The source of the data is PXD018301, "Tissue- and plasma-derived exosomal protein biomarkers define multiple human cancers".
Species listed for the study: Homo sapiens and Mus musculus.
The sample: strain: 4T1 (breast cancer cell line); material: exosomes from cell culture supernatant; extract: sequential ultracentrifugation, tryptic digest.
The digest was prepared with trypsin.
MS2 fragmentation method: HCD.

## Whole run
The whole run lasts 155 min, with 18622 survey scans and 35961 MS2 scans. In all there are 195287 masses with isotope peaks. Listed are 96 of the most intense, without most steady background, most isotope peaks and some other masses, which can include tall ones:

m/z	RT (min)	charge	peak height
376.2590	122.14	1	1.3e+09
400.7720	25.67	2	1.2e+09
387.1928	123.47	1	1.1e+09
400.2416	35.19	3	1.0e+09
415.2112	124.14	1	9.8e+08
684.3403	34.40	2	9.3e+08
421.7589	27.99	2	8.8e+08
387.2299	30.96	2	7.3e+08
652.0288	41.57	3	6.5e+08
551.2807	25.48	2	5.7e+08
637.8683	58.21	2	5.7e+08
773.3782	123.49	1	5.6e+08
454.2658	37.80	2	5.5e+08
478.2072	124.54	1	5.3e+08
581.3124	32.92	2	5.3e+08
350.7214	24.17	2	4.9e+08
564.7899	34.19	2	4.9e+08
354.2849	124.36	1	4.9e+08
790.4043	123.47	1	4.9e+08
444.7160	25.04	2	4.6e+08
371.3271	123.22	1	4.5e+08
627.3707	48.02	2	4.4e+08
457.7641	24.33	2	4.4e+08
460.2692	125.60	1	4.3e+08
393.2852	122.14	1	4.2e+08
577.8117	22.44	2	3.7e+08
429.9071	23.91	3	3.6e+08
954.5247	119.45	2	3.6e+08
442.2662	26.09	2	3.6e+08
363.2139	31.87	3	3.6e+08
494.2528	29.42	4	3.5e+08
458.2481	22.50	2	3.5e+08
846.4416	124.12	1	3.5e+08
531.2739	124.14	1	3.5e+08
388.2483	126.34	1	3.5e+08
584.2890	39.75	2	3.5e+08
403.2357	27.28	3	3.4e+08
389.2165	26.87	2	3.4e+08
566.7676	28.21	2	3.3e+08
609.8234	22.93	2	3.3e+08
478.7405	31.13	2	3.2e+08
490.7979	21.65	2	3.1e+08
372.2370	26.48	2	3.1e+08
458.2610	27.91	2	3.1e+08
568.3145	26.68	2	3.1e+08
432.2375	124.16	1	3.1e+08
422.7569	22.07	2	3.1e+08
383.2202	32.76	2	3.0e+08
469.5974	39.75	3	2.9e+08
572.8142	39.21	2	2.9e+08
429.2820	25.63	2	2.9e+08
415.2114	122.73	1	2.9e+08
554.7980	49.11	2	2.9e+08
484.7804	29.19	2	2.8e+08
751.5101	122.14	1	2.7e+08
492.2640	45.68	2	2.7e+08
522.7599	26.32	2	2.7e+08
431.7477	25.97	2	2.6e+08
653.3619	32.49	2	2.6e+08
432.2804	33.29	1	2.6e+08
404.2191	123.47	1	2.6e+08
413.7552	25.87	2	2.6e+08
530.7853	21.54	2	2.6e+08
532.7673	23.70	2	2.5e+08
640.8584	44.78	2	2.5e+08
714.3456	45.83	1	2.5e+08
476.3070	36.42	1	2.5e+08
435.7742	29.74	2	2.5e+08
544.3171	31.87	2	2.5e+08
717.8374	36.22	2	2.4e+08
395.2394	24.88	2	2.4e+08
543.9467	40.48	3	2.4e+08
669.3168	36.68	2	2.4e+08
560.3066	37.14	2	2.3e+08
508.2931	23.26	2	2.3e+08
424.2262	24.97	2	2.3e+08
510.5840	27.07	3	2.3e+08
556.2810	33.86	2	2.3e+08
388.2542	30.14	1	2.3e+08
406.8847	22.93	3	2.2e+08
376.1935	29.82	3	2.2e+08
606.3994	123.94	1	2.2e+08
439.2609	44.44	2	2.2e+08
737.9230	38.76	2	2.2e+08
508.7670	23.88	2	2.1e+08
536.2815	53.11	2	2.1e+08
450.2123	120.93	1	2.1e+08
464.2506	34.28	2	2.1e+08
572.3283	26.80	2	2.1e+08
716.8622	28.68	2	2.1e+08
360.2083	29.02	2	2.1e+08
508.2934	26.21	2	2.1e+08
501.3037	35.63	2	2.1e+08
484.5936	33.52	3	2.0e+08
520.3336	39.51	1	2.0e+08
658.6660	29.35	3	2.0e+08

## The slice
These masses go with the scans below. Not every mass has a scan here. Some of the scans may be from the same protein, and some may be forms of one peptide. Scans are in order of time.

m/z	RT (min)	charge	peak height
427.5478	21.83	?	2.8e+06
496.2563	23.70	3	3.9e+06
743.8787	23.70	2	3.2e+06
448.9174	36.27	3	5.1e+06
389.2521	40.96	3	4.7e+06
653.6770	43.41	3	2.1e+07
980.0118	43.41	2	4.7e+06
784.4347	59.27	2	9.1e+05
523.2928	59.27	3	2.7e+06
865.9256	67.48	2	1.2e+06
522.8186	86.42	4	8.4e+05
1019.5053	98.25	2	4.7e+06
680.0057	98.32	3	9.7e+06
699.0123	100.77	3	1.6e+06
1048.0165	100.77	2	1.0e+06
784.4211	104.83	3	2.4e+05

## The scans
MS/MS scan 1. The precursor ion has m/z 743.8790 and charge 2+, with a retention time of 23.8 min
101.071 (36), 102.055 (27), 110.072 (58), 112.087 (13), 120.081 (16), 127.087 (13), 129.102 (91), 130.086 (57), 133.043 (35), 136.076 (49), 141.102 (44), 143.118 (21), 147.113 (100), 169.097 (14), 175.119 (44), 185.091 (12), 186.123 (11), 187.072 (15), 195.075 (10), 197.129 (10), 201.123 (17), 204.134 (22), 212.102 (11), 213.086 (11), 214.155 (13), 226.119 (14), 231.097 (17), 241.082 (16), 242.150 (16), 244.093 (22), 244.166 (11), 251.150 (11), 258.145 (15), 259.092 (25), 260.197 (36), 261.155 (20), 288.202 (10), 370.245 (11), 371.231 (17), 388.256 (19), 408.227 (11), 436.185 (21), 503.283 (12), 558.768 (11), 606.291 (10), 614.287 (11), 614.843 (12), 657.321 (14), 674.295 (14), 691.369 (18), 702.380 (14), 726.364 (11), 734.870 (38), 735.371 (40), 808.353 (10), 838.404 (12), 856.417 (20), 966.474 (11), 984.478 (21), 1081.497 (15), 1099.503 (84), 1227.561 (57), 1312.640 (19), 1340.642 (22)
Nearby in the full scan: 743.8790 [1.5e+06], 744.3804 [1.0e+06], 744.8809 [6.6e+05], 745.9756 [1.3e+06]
Annotated peaks: 147.113 (y1 +K), 260.197 (y2 +I), 388.256 (y3 +Q), 503.283 (y4 +D), 702.380 (y6 +AQ), 614.843 (y10(2+)), 259.092 (b2 +EE), 657.321 (b5 +LER), 856.417 (b7 +QA), 984.478 (b8 +Q), 1099.503 (b9 +D), 1227.561 (b10 +Q), 614.287 (b10(2+)), 1340.642 (b11 +I), 129.102 (y1-18), 130.086 (y1-17), 370.245 (y3-18), 371.231 (y3-17), 241.082 (b2-18), 838.404 (b7-18), 966.474 (b8-18), 1081.497 (b9-18), 102.055 (a1), 231.097 (a2), 734.870 (precursor-18(2+)), 735.371 (precursor-17(2+)), 214.155 (internal QI-28), 242.150 (internal QI), 244.093 (internal QD), 101.071 (immonium Q), 112.087 (immonium R-17)
Proposed sequence: EELERQAQDQIK
Confidence: 99%

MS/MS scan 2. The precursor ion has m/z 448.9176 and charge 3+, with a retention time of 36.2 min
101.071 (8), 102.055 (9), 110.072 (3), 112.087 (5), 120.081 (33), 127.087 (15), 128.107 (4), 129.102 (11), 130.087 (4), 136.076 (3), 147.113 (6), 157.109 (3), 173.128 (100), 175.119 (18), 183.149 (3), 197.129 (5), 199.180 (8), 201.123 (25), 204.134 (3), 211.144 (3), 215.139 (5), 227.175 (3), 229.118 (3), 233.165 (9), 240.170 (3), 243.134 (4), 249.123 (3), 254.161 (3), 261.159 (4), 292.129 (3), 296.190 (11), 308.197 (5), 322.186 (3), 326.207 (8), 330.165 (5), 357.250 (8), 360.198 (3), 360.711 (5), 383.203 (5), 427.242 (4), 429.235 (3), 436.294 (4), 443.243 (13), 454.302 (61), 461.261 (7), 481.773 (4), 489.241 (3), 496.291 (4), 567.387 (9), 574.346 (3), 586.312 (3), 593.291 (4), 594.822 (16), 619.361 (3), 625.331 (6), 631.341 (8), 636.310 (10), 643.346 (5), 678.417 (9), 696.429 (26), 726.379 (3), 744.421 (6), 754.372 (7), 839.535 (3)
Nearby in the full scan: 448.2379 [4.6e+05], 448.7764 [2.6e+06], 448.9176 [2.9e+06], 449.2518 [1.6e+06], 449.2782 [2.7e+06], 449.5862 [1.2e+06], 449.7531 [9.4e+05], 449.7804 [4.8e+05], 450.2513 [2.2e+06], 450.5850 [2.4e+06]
Annotated peaks: 175.119 (y1 +R), 296.190 (y4(2+) +IFR), 360.711 (y5(2+) +E), 481.773 (y7(2+) +LE), 594.822 (y9(2+) +PE), 254.161 (b2 +RP), 383.203 (b3 +E), 496.291 (b4 +L), 625.331 (b5 +E), 754.372 (b6 +E), 157.109 (y1-18), 461.261 (y3-17), 574.346 (y4-17), 586.312 (y9-17(2+)), 726.379 (a6), 443.243 (precursor-17(3+)), 102.055 (immonium E), 112.087 (immonium R-17), 120.081 (immonium F)
Proposed sequence: RPELEEIFRR
Confidence: 99%

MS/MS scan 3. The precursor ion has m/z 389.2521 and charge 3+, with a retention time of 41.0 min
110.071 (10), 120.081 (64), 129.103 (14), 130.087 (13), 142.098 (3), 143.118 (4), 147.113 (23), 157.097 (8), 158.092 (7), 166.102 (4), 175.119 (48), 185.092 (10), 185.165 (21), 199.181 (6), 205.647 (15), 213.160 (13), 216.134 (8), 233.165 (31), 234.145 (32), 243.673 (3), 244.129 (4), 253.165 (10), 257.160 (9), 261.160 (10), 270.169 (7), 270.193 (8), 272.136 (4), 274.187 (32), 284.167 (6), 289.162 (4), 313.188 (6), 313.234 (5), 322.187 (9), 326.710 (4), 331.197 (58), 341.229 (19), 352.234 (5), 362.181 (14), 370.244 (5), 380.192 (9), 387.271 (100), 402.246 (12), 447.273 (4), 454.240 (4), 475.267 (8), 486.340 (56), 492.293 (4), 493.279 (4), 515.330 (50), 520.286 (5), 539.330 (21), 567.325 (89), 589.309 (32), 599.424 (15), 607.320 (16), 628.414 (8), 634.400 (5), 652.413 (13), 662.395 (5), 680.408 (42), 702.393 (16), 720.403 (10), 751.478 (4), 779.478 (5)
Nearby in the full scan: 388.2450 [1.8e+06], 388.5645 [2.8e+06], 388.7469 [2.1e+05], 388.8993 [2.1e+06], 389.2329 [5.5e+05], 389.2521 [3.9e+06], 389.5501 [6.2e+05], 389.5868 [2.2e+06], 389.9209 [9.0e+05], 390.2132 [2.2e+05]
Annotated peaks: 175.119 (y1 +R), 274.187 (y2 +V), 387.271 (y3 +L), 486.340 (y4 +V), 243.673 (y4(2+)), 599.424 (y5 +L), 270.193 (b2 +LR), 341.229 (b3 +A), 567.325 (b5 +PE), 284.167 (b5(2+)), 680.408 (b6 +L), 779.478 (b7 +V), 158.092 (y1-17), 257.160 (y2-17), 370.244 (y3-17), 253.165 (b2-17), 662.395 (b6-18), 313.234 (a3), 539.330 (a5), 652.413 (a6), 751.478 (a7), 185.165 (internal LV-28), 213.160 (internal LV), 454.240 (internal RAPE)
Proposed sequence: LRAPELVLVR
Confidence: 99%

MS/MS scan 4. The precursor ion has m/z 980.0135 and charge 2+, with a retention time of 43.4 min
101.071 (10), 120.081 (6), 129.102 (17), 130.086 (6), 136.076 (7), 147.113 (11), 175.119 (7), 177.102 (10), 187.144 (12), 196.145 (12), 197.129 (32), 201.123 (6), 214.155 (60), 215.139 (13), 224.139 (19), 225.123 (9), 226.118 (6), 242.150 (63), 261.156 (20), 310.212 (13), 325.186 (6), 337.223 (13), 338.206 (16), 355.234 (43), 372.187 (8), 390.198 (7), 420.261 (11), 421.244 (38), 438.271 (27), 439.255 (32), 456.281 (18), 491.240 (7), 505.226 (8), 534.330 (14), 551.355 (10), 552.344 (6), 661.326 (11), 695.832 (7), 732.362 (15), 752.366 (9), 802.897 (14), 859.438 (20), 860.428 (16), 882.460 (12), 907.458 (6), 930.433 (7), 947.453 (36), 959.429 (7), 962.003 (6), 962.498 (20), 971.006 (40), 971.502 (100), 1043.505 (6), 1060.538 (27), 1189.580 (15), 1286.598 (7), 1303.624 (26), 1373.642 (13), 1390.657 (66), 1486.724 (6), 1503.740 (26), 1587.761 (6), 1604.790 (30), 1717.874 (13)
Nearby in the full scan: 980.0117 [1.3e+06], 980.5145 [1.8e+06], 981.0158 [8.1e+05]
Annotated peaks: 147.113 (y1 +K), 261.156 (y2 +N), 390.198 (y3 +E), 505.226 (y4 +D), 661.326 (y5 +R), 732.362 (y6 +A), 860.428 (y7 +Q), 947.453 (y8 +S), 1060.538 (y9 +L), 1189.580 (y10 +E), 1303.624 (y11 +N), 1390.657 (y12 +S), 695.832 (y12(2+)), 1503.740 (y13 +L), 752.366 (y13(2+)), 1604.790 (y14 +T), 802.897 (y14(2+)), 1717.874 (y15 +L), 859.438 (y15(2+)), 242.150 (b2 +QL), 355.234 (b3 +L), 456.281 (b4 +T), 129.102 (y1-18), 130.086 (y1-17), 372.187 (y3-18), 930.433 (y8-17), 1043.505 (y9-17), 1286.598 (y11-17), 1486.724 (y13-17), 1587.761 (y14-17), 224.139 (b2-18), 225.123 (b2-17), 337.223 (b3-18), 338.206 (b3-17), 438.271 (b4-18), 439.255 (b4-17), 551.355 (b5-18), 552.344 (b5-17), 882.460 (b8-17), 101.071 (a1), 214.155 (a2), 971.006 (precursor-18(2+)), 971.502 (precursor-17(2+)), 187.144 (internal LT-28), 197.129 (internal LT-18), 201.123 (internal LS), 215.139 (internal LT)
Proposed sequence: QLLTLSNELSQARDENK
Confidence: 99%

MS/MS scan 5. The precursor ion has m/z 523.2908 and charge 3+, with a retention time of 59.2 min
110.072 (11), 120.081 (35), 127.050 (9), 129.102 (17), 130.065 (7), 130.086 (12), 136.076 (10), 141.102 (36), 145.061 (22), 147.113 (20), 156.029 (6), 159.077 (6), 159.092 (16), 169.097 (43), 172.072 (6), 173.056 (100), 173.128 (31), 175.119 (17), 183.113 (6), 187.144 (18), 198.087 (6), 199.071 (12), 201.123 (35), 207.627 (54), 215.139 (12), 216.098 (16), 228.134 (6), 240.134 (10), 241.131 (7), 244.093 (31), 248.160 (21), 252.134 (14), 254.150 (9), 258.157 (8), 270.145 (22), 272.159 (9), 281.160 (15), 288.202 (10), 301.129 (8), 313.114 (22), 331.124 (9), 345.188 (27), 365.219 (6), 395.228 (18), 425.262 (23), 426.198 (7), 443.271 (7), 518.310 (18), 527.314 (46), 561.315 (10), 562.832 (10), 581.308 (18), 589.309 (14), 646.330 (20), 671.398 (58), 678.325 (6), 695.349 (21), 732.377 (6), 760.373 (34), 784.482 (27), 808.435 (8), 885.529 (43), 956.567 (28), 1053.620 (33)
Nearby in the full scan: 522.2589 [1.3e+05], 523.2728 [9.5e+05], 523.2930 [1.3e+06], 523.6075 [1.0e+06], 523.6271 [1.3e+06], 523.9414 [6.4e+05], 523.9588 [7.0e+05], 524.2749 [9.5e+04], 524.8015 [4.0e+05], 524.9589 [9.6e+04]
Annotated peaks: 175.119 (y1 +R), 288.202 (y2 +I), 425.262 (y3 +H), 671.398 (y5 +FV), 784.482 (y6 +L), 885.529 (y7 +T), 443.271 (y7(2+)), 956.567 (y8 +A), 1053.620 (y9 +P), 527.314 (y9(2+)), 562.832 (y10(2+) +A), 173.056 (b2 +DG), 244.093 (b3 +A), 331.124 (b4 +S), 518.310 (y9-18(2+)), 313.114 (b4-18), 426.198 (b5-18), 145.061 (a2), 216.098 (a3), 141.102 (internal AP-28), 159.077 (internal AS), 169.097 (internal AP), 173.128 (internal SL-28), 183.113 (internal SL-18), 187.144 (internal TL-28), 201.123 (internal SL), 215.139 (internal TL), 240.134 (internal APA), 252.134 (internal PAT-18), 254.150 (internal ASL-18), 270.145 (internal PAT), 272.159 (internal ASL), 110.072 (immonium H), 120.081 (immonium F)
Proposed sequence: DGASLAPATLFVHIR
Confidence: 99%
Further peaks fit a co-eluting peptide: TRSPFGNLNWFTK, 3+, precursor 523.27. Ions: 147.113 (y1), 248.160 (y2), 258.157 (b2), 345.188 (b3), 395.228 (y3), 581.308 (y4), 589.309 (b5), 646.330 (b6), 695.349 (y5), 760.373 (b7), 808.435 (y6)

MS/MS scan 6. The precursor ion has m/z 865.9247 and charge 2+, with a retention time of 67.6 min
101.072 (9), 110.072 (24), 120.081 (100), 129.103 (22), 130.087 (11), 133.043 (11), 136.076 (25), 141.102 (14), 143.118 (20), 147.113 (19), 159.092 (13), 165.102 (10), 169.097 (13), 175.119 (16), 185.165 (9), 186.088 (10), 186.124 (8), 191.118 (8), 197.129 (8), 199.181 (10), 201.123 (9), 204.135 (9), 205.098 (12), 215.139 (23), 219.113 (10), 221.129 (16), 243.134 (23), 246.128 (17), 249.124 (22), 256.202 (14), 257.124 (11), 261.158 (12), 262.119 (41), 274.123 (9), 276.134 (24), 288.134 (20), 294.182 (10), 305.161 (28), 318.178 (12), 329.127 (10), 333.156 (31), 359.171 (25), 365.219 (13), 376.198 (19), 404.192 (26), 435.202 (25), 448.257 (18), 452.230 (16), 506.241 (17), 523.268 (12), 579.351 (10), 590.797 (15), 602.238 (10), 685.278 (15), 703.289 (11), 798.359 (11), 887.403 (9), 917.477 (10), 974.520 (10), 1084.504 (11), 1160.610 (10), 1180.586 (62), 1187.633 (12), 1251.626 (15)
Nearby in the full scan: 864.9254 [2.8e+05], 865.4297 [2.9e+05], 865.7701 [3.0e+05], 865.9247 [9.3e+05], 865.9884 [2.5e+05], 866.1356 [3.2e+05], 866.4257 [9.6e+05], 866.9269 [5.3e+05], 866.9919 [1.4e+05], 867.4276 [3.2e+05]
Annotated peaks: 147.113 (y1 +K), 294.182 (y2 +F), 365.219 (y3 +A), 579.351 (y5 +TI), 1180.586 (y10), 590.797 (y10(2+)), 1251.626 (y11 +A), 205.098 (b2 +FG), 262.119 (b3 +G), 333.156 (b4 +A), 129.103 (y1-18), 130.087 (y1-17), 305.161 (a4), 186.088 (internal GGA), 276.134 (internal GAF), 329.127 (internal PAC[Carbamidomethyl]), 703.289 (internal PAC[Carbamidomethyl]C[Carbamidomethyl]LT), 120.081 (immonium F), 133.043 (immonium C(cam))
Proposed sequence: FGGAFAPAC[Carbamidomethyl]C[Carbamidomethyl]LTIAFK
Confidence: 99%

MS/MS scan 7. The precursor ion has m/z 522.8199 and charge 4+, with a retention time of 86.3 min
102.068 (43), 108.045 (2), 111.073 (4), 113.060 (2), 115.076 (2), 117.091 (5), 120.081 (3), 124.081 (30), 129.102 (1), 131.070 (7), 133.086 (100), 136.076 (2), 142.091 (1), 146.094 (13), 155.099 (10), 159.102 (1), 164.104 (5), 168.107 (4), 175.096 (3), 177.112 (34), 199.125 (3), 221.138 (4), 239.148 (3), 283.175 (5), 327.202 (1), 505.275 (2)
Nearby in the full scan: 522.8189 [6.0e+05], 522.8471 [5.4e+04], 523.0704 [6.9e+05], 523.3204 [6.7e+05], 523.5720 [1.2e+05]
Annotated peaks: nothing assigned
Proposed sequence: none found

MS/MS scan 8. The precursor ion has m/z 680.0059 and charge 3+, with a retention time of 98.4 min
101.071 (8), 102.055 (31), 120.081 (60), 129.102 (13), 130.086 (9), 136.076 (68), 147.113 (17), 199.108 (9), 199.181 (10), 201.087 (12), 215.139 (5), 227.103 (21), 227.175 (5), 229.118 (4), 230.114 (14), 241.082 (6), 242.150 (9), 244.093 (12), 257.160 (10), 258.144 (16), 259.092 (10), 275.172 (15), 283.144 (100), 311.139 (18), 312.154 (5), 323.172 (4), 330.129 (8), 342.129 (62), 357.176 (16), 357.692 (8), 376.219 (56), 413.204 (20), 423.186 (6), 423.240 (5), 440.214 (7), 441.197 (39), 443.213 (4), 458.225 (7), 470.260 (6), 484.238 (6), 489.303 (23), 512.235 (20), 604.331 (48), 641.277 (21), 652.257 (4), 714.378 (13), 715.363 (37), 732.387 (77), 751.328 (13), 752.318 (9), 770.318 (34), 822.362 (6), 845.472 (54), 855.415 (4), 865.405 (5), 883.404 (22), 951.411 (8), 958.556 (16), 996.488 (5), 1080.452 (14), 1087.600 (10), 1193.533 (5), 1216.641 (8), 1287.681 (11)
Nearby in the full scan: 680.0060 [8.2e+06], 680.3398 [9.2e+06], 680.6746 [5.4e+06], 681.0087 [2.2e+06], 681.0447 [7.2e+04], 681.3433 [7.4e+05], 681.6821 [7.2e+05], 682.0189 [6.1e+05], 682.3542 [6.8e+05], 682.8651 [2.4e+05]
Annotated peaks: 147.113 (y1 +K), 275.172 (y2 +Q), 376.219 (y3 +T), 489.303 (y4 +I), 604.331 (y5 +D), 732.387 (y6 +Q), 845.472 (y7 +I), 423.240 (y7(2+)), 958.556 (y8 +L), 1087.600 (y9 +E), 1216.641 (y10 +E), 1287.681 (y11 +A), 311.139 (b2 +FY), 652.257 (b5 +PED), 751.328 (b6 +V), 822.362 (b7 +A), 951.411 (b8 +E), 1080.452 (b9 +E), 1193.533 (b10 +L), 129.102 (y1-18), 130.086 (y1-17), 257.160 (y2-18), 258.144 (y2-17), 714.378 (y6-18), 715.363 (y6-17), 357.692 (y6-18(2+)), 283.144 (a2), 199.108 (internal PE-28), 199.181 (internal LI-28), 201.087 (internal AE), 215.139 (internal IT), 227.103 (internal PE), 227.175 (internal LI), 229.118 (internal DI), 230.114 (internal TQ), 241.082 (internal EE-18), 242.150 (internal IQ), 244.093 (internal QD), 259.092 (internal EE), 330.129 (internal AEE), 342.129 (internal PED), 357.176 (internal IQD), 441.197 (internal PEDV), 443.213 (internal AEEL), 458.225 (internal QDIT), 470.260 (internal LIQD), 512.235 (internal PEDVA), 641.277 (internal PEDVAE), 101.071 (immonium Q), 102.055 (immonium E), 120.081 (immonium F), 136.076 (immonium Y)
Proposed sequence: FYPEDVAEELIQDITQK
Confidence: 99%

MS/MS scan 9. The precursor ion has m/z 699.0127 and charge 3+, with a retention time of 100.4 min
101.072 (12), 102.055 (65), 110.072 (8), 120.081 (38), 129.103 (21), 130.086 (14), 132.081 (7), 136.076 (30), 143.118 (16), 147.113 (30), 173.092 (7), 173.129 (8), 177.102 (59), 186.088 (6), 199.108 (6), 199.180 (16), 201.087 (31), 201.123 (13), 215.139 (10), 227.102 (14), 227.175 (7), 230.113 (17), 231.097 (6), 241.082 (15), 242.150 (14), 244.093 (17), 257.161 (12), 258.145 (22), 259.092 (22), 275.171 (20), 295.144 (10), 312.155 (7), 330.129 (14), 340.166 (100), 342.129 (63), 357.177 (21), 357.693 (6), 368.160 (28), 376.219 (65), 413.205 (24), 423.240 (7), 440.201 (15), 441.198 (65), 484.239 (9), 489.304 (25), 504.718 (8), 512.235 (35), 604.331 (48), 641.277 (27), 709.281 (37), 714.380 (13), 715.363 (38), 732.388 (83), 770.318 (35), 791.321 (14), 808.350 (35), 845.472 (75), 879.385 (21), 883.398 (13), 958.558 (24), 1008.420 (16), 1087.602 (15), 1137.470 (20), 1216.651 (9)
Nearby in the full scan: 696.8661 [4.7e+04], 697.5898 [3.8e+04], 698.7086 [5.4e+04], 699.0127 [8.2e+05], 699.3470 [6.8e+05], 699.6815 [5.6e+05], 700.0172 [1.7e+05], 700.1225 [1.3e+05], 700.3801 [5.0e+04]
Annotated peaks: 147.113 (y1 +K), 275.171 (y2 +Q), 376.219 (y3 +T), 489.304 (y4 +I), 604.331 (y5 +D), 732.388 (y6 +Q), 845.472 (y7 +I), 423.240 (y7(2+)), 958.558 (y8 +L), 1087.602 (y9 +E), 1216.651 (y10 +E), 368.160 (b2 +[Carbamidomethyl]-FY), 709.281 (b5 +PED), 808.350 (b6 +V), 879.385 (b7 +A), 1137.470 (b9 +EE), 129.103 (y1-18), 130.086 (y1-17), 257.161 (y2-18), 258.145 (y2-17), 714.380 (y6-18), 715.363 (y6-17), 357.693 (y6-18(2+)), 177.102 (a1), 340.166 (a2), 173.092 (internal AE-28), 199.108 (internal PE-28), 199.180 (internal LI-28), 201.087 (internal AE), 215.139 (internal IT), 227.102 (internal PE), 227.175 (internal LI), 230.113 (internal TQ), 231.097 (internal EE-28), 241.082 (internal EE-18), 242.150 (internal IQ), 244.093 (internal QD), 259.092 (internal EE), 330.129 (internal AEE), 342.129 (internal PED), 357.177 (internal IQD), 441.198 (internal PEDV), 512.235 (internal PEDVA), 641.277 (internal PEDVAE), 101.072 (immonium Q), 102.055 (immonium E), 120.081 (immonium F), 136.076 (immonium Y)
Proposed sequence: [Carbamidomethyl]-FYPEDVAEELIQDITQK
Confidence: 45%

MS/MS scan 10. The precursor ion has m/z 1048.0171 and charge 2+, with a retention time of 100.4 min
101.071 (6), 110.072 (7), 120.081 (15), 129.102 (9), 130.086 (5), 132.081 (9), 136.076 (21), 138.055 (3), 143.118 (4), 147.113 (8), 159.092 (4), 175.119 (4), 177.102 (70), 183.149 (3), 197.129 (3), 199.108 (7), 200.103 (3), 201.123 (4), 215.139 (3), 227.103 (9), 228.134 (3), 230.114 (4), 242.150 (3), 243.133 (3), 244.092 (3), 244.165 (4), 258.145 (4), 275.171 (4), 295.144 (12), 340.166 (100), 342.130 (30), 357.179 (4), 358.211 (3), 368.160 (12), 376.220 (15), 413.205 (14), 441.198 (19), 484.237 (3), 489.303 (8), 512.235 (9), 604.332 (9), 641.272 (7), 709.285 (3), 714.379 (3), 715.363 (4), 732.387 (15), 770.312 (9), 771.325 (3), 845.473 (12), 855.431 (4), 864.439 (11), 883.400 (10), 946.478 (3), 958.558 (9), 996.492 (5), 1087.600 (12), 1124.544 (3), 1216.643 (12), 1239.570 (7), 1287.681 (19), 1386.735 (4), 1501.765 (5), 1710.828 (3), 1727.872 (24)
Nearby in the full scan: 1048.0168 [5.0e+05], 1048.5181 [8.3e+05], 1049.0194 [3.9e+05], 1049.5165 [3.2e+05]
Compared with scan 8, this peptide measures about 57.02 Da heavier. The peaks in common include scan 8's y4, y5, y6, y7, y8, y9, y10 and y11. Moved by the same mass: scan 8's b2 to 368.160, b5 to 709.285.
Annotated peaks: 147.113 (y1 +K), 275.171 (y2 +Q), 376.220 (y3 +T), 489.303 (y4 +I), 604.332 (y5 +D), 732.387 (y6 +Q), 845.473 (y7 +I), 958.558 (y8 +L), 1087.600 (y9 +E), 1216.643 (y10 +E), 1287.681 (y11 +A), 1501.765 (y13 +DV), 1727.872 (y15 +PE), 864.439 (y15(2+)), 368.160 (b2 +[Carbamidomethyl]-FY), 709.285 (b5 +PED), 129.102 (y1-18), 130.086 (y1-17), 258.145 (y2-17), 358.211 (y3-18), 714.379 (y6-18), 715.363 (y6-17), 855.431 (y15-18(2+)), 177.102 (a1), 340.166 (a2), 197.129 (internal IT-18), 199.108 (internal PE-28), 215.139 (internal IT), 227.103 (internal PE), 230.114 (internal TQ), 242.150 (internal IQ), 243.133 (internal EL), 244.092 (internal QD), 342.130 (internal PED), 357.179 (internal IQD), 441.198 (internal PEDV), 512.235 (internal PEDVA), 101.071 (immonium Q), 120.081 (immonium F), 136.076 (immonium Y)
Proposed sequence: [Carbamidomethyl]-FYPEDVAEELIQDITQK
Confidence: 65%

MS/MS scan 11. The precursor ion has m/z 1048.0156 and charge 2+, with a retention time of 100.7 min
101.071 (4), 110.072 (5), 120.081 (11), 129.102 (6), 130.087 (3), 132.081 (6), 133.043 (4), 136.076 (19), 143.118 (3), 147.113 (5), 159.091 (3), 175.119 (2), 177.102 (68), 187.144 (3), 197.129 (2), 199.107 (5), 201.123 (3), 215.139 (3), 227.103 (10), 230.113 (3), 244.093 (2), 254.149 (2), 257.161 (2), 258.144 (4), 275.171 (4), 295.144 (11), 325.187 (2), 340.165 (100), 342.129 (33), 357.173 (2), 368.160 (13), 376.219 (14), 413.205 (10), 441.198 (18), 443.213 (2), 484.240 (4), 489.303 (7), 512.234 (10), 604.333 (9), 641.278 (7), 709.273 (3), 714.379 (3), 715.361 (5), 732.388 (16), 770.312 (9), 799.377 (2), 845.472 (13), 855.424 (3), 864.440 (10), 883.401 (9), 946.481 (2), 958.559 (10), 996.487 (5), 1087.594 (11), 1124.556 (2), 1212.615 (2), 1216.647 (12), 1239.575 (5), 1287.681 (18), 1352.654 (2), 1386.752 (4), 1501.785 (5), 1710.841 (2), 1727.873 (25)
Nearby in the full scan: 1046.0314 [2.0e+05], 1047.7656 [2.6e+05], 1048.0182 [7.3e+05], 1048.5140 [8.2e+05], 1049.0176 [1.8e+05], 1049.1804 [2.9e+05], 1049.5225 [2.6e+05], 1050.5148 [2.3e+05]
Relative to scan 8, the neutral mass is about 57.02 Da heavier. Shared peaks include that scan's y4, y5, y6, y7, y8, y9, y10 and y11. Shifted by that mass: that scan's b2 to 368.160.
Annotated peaks: 147.113 (y1 +K), 275.171 (y2 +Q), 376.219 (y3 +T), 489.303 (y4 +I), 604.333 (y5 +D), 732.388 (y6 +Q), 845.472 (y7 +I), 958.559 (y8 +L), 1087.594 (y9 +E), 1216.647 (y10 +E), 1287.681 (y11 +A), 1386.752 (y12 +V), 1501.785 (y13 +D), 1727.873 (y15 +PE), 864.440 (y15(2+)), 368.160 (b2 +[Carbamidomethyl]-FY), 129.102 (y1-18), 130.087 (y1-17), 257.161 (y2-18), 258.144 (y2-17), 714.379 (y6-18), 715.361 (y6-17), 1710.841 (y15-17), 855.424 (y15-18(2+)), 177.102 (a1), 340.165 (a2), 187.144 (internal IT-28), 197.129 (internal IT-18), 199.107 (internal PE-28), 215.139 (internal IT), 227.103 (internal PE), 230.113 (internal TQ), 244.093 (internal QD), 342.129 (internal PED), 441.198 (internal PEDV), 443.213 (internal AEEL), 512.234 (internal PEDVA), 641.278 (internal PEDVAE), 101.071 (immonium Q), 120.081 (immonium F), 136.076 (immonium Y)
Proposed sequence: [Carbamidomethyl]-FYPEDVAEELIQDITQK
Confidence: 60%

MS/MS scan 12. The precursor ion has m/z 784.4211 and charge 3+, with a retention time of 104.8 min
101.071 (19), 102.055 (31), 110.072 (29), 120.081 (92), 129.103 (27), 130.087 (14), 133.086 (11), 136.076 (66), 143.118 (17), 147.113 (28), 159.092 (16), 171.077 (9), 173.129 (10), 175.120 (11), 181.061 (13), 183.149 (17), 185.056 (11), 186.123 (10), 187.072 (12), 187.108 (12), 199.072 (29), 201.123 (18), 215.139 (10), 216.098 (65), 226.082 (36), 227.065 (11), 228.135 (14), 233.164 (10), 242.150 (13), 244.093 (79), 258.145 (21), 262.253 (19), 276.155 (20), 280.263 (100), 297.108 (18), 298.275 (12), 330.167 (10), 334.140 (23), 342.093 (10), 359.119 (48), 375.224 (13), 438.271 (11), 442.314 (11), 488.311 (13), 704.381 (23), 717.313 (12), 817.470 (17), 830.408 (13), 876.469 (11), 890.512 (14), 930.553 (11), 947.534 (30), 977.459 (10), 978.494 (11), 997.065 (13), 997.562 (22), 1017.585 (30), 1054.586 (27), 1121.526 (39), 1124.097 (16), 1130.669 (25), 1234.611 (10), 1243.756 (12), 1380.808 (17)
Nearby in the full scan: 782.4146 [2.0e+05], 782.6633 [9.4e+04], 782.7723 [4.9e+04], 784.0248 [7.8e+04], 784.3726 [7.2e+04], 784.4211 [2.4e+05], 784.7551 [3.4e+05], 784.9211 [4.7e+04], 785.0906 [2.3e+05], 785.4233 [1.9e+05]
Annotated peaks: 147.113 (y1 +K), 276.155 (y2 +E), 375.224 (y3 +V), 488.311 (y4 +L), 704.381 (y6 +SE), 817.470 (y7 +L), 930.553 (y8 +I), 1017.585 (y9 +S), 1130.669 (y10 +L), 1243.756 (y11 +L), 1380.808 (y12 +H), 890.512 (y16(2+)), 947.534 (y17(2+) +N), 997.065 (y18(2+) +V), 1054.586 (y19(2+) +D), 244.093 (b2 +NE), 359.119 (b3 +D), 129.103 (y1-18), 130.087 (y1-17), 258.145 (y2-18), 226.082 (b2-18), 227.065 (b2-17), 342.093 (b3-17), 216.098 (a2), 173.129 (internal LS-28), 201.123 (internal LS), 228.135 (internal NL), 330.167 (internal LSE), 102.055 (immonium E), 110.072 (immonium H), 997.562 (y18(2+) M+1)
Proposed sequence: NEDVNTNLAHLLSILSELVEK
Confidence: 99%

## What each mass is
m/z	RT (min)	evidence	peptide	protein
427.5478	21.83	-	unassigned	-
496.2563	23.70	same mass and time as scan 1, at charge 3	EELERQAQDQIK	Ezr
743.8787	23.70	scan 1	EELERQAQDQIK	Ezr
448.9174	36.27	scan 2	RPELEEIFRR	Plcd3
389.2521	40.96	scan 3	LRAPELVLVR	Plcd3
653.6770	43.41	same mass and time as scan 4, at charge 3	QLLTLSNELSQARDENK	Ezr
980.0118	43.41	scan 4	QLLTLSNELSQARDENK	Ezr
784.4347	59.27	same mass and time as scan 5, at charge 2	DGASLAPATLFVHIR	Plcd3
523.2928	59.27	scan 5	DGASLAPATLFVHIR	Plcd3
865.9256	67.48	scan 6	FGGAFAPAC[Carbamidomethyl]C[Carbamidomethyl]LTIAFK	Plcd3
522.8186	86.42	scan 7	unassigned	-
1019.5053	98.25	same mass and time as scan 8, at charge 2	FYPEDVAEELIQDITQK	Ezr
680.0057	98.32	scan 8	FYPEDVAEELIQDITQK	Ezr
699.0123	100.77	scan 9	[Carbamidomethyl]-FYPEDVAEELIQDITQK (only a guess)	Ezr, if the peptide is right
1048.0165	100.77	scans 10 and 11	[Carbamidomethyl]-FYPEDVAEELIQDITQK (uncertain)	Ezr, if the peptide is right
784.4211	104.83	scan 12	NEDVNTNLAHLLSILSELVEK	Rasa1

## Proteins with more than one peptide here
- Scans 1, 4 and 8: 3 peptides of Ezrin (Ezr, P26040). These scans cover residues 84-100, 401-412 and 530-546 of its 586 residues. Scans 9, 10 and 11 may belong here too.
- Scans 2, 3, 5 and 6: 4 peptides of 1-phosphatidylinositol 4,5-bisphosphate phosphodiesterase delta-3 (Plcd3, Q8K2J0). These scans cover residues 125-140, 249-258, 720-729 and 767-781 of its 785 residues.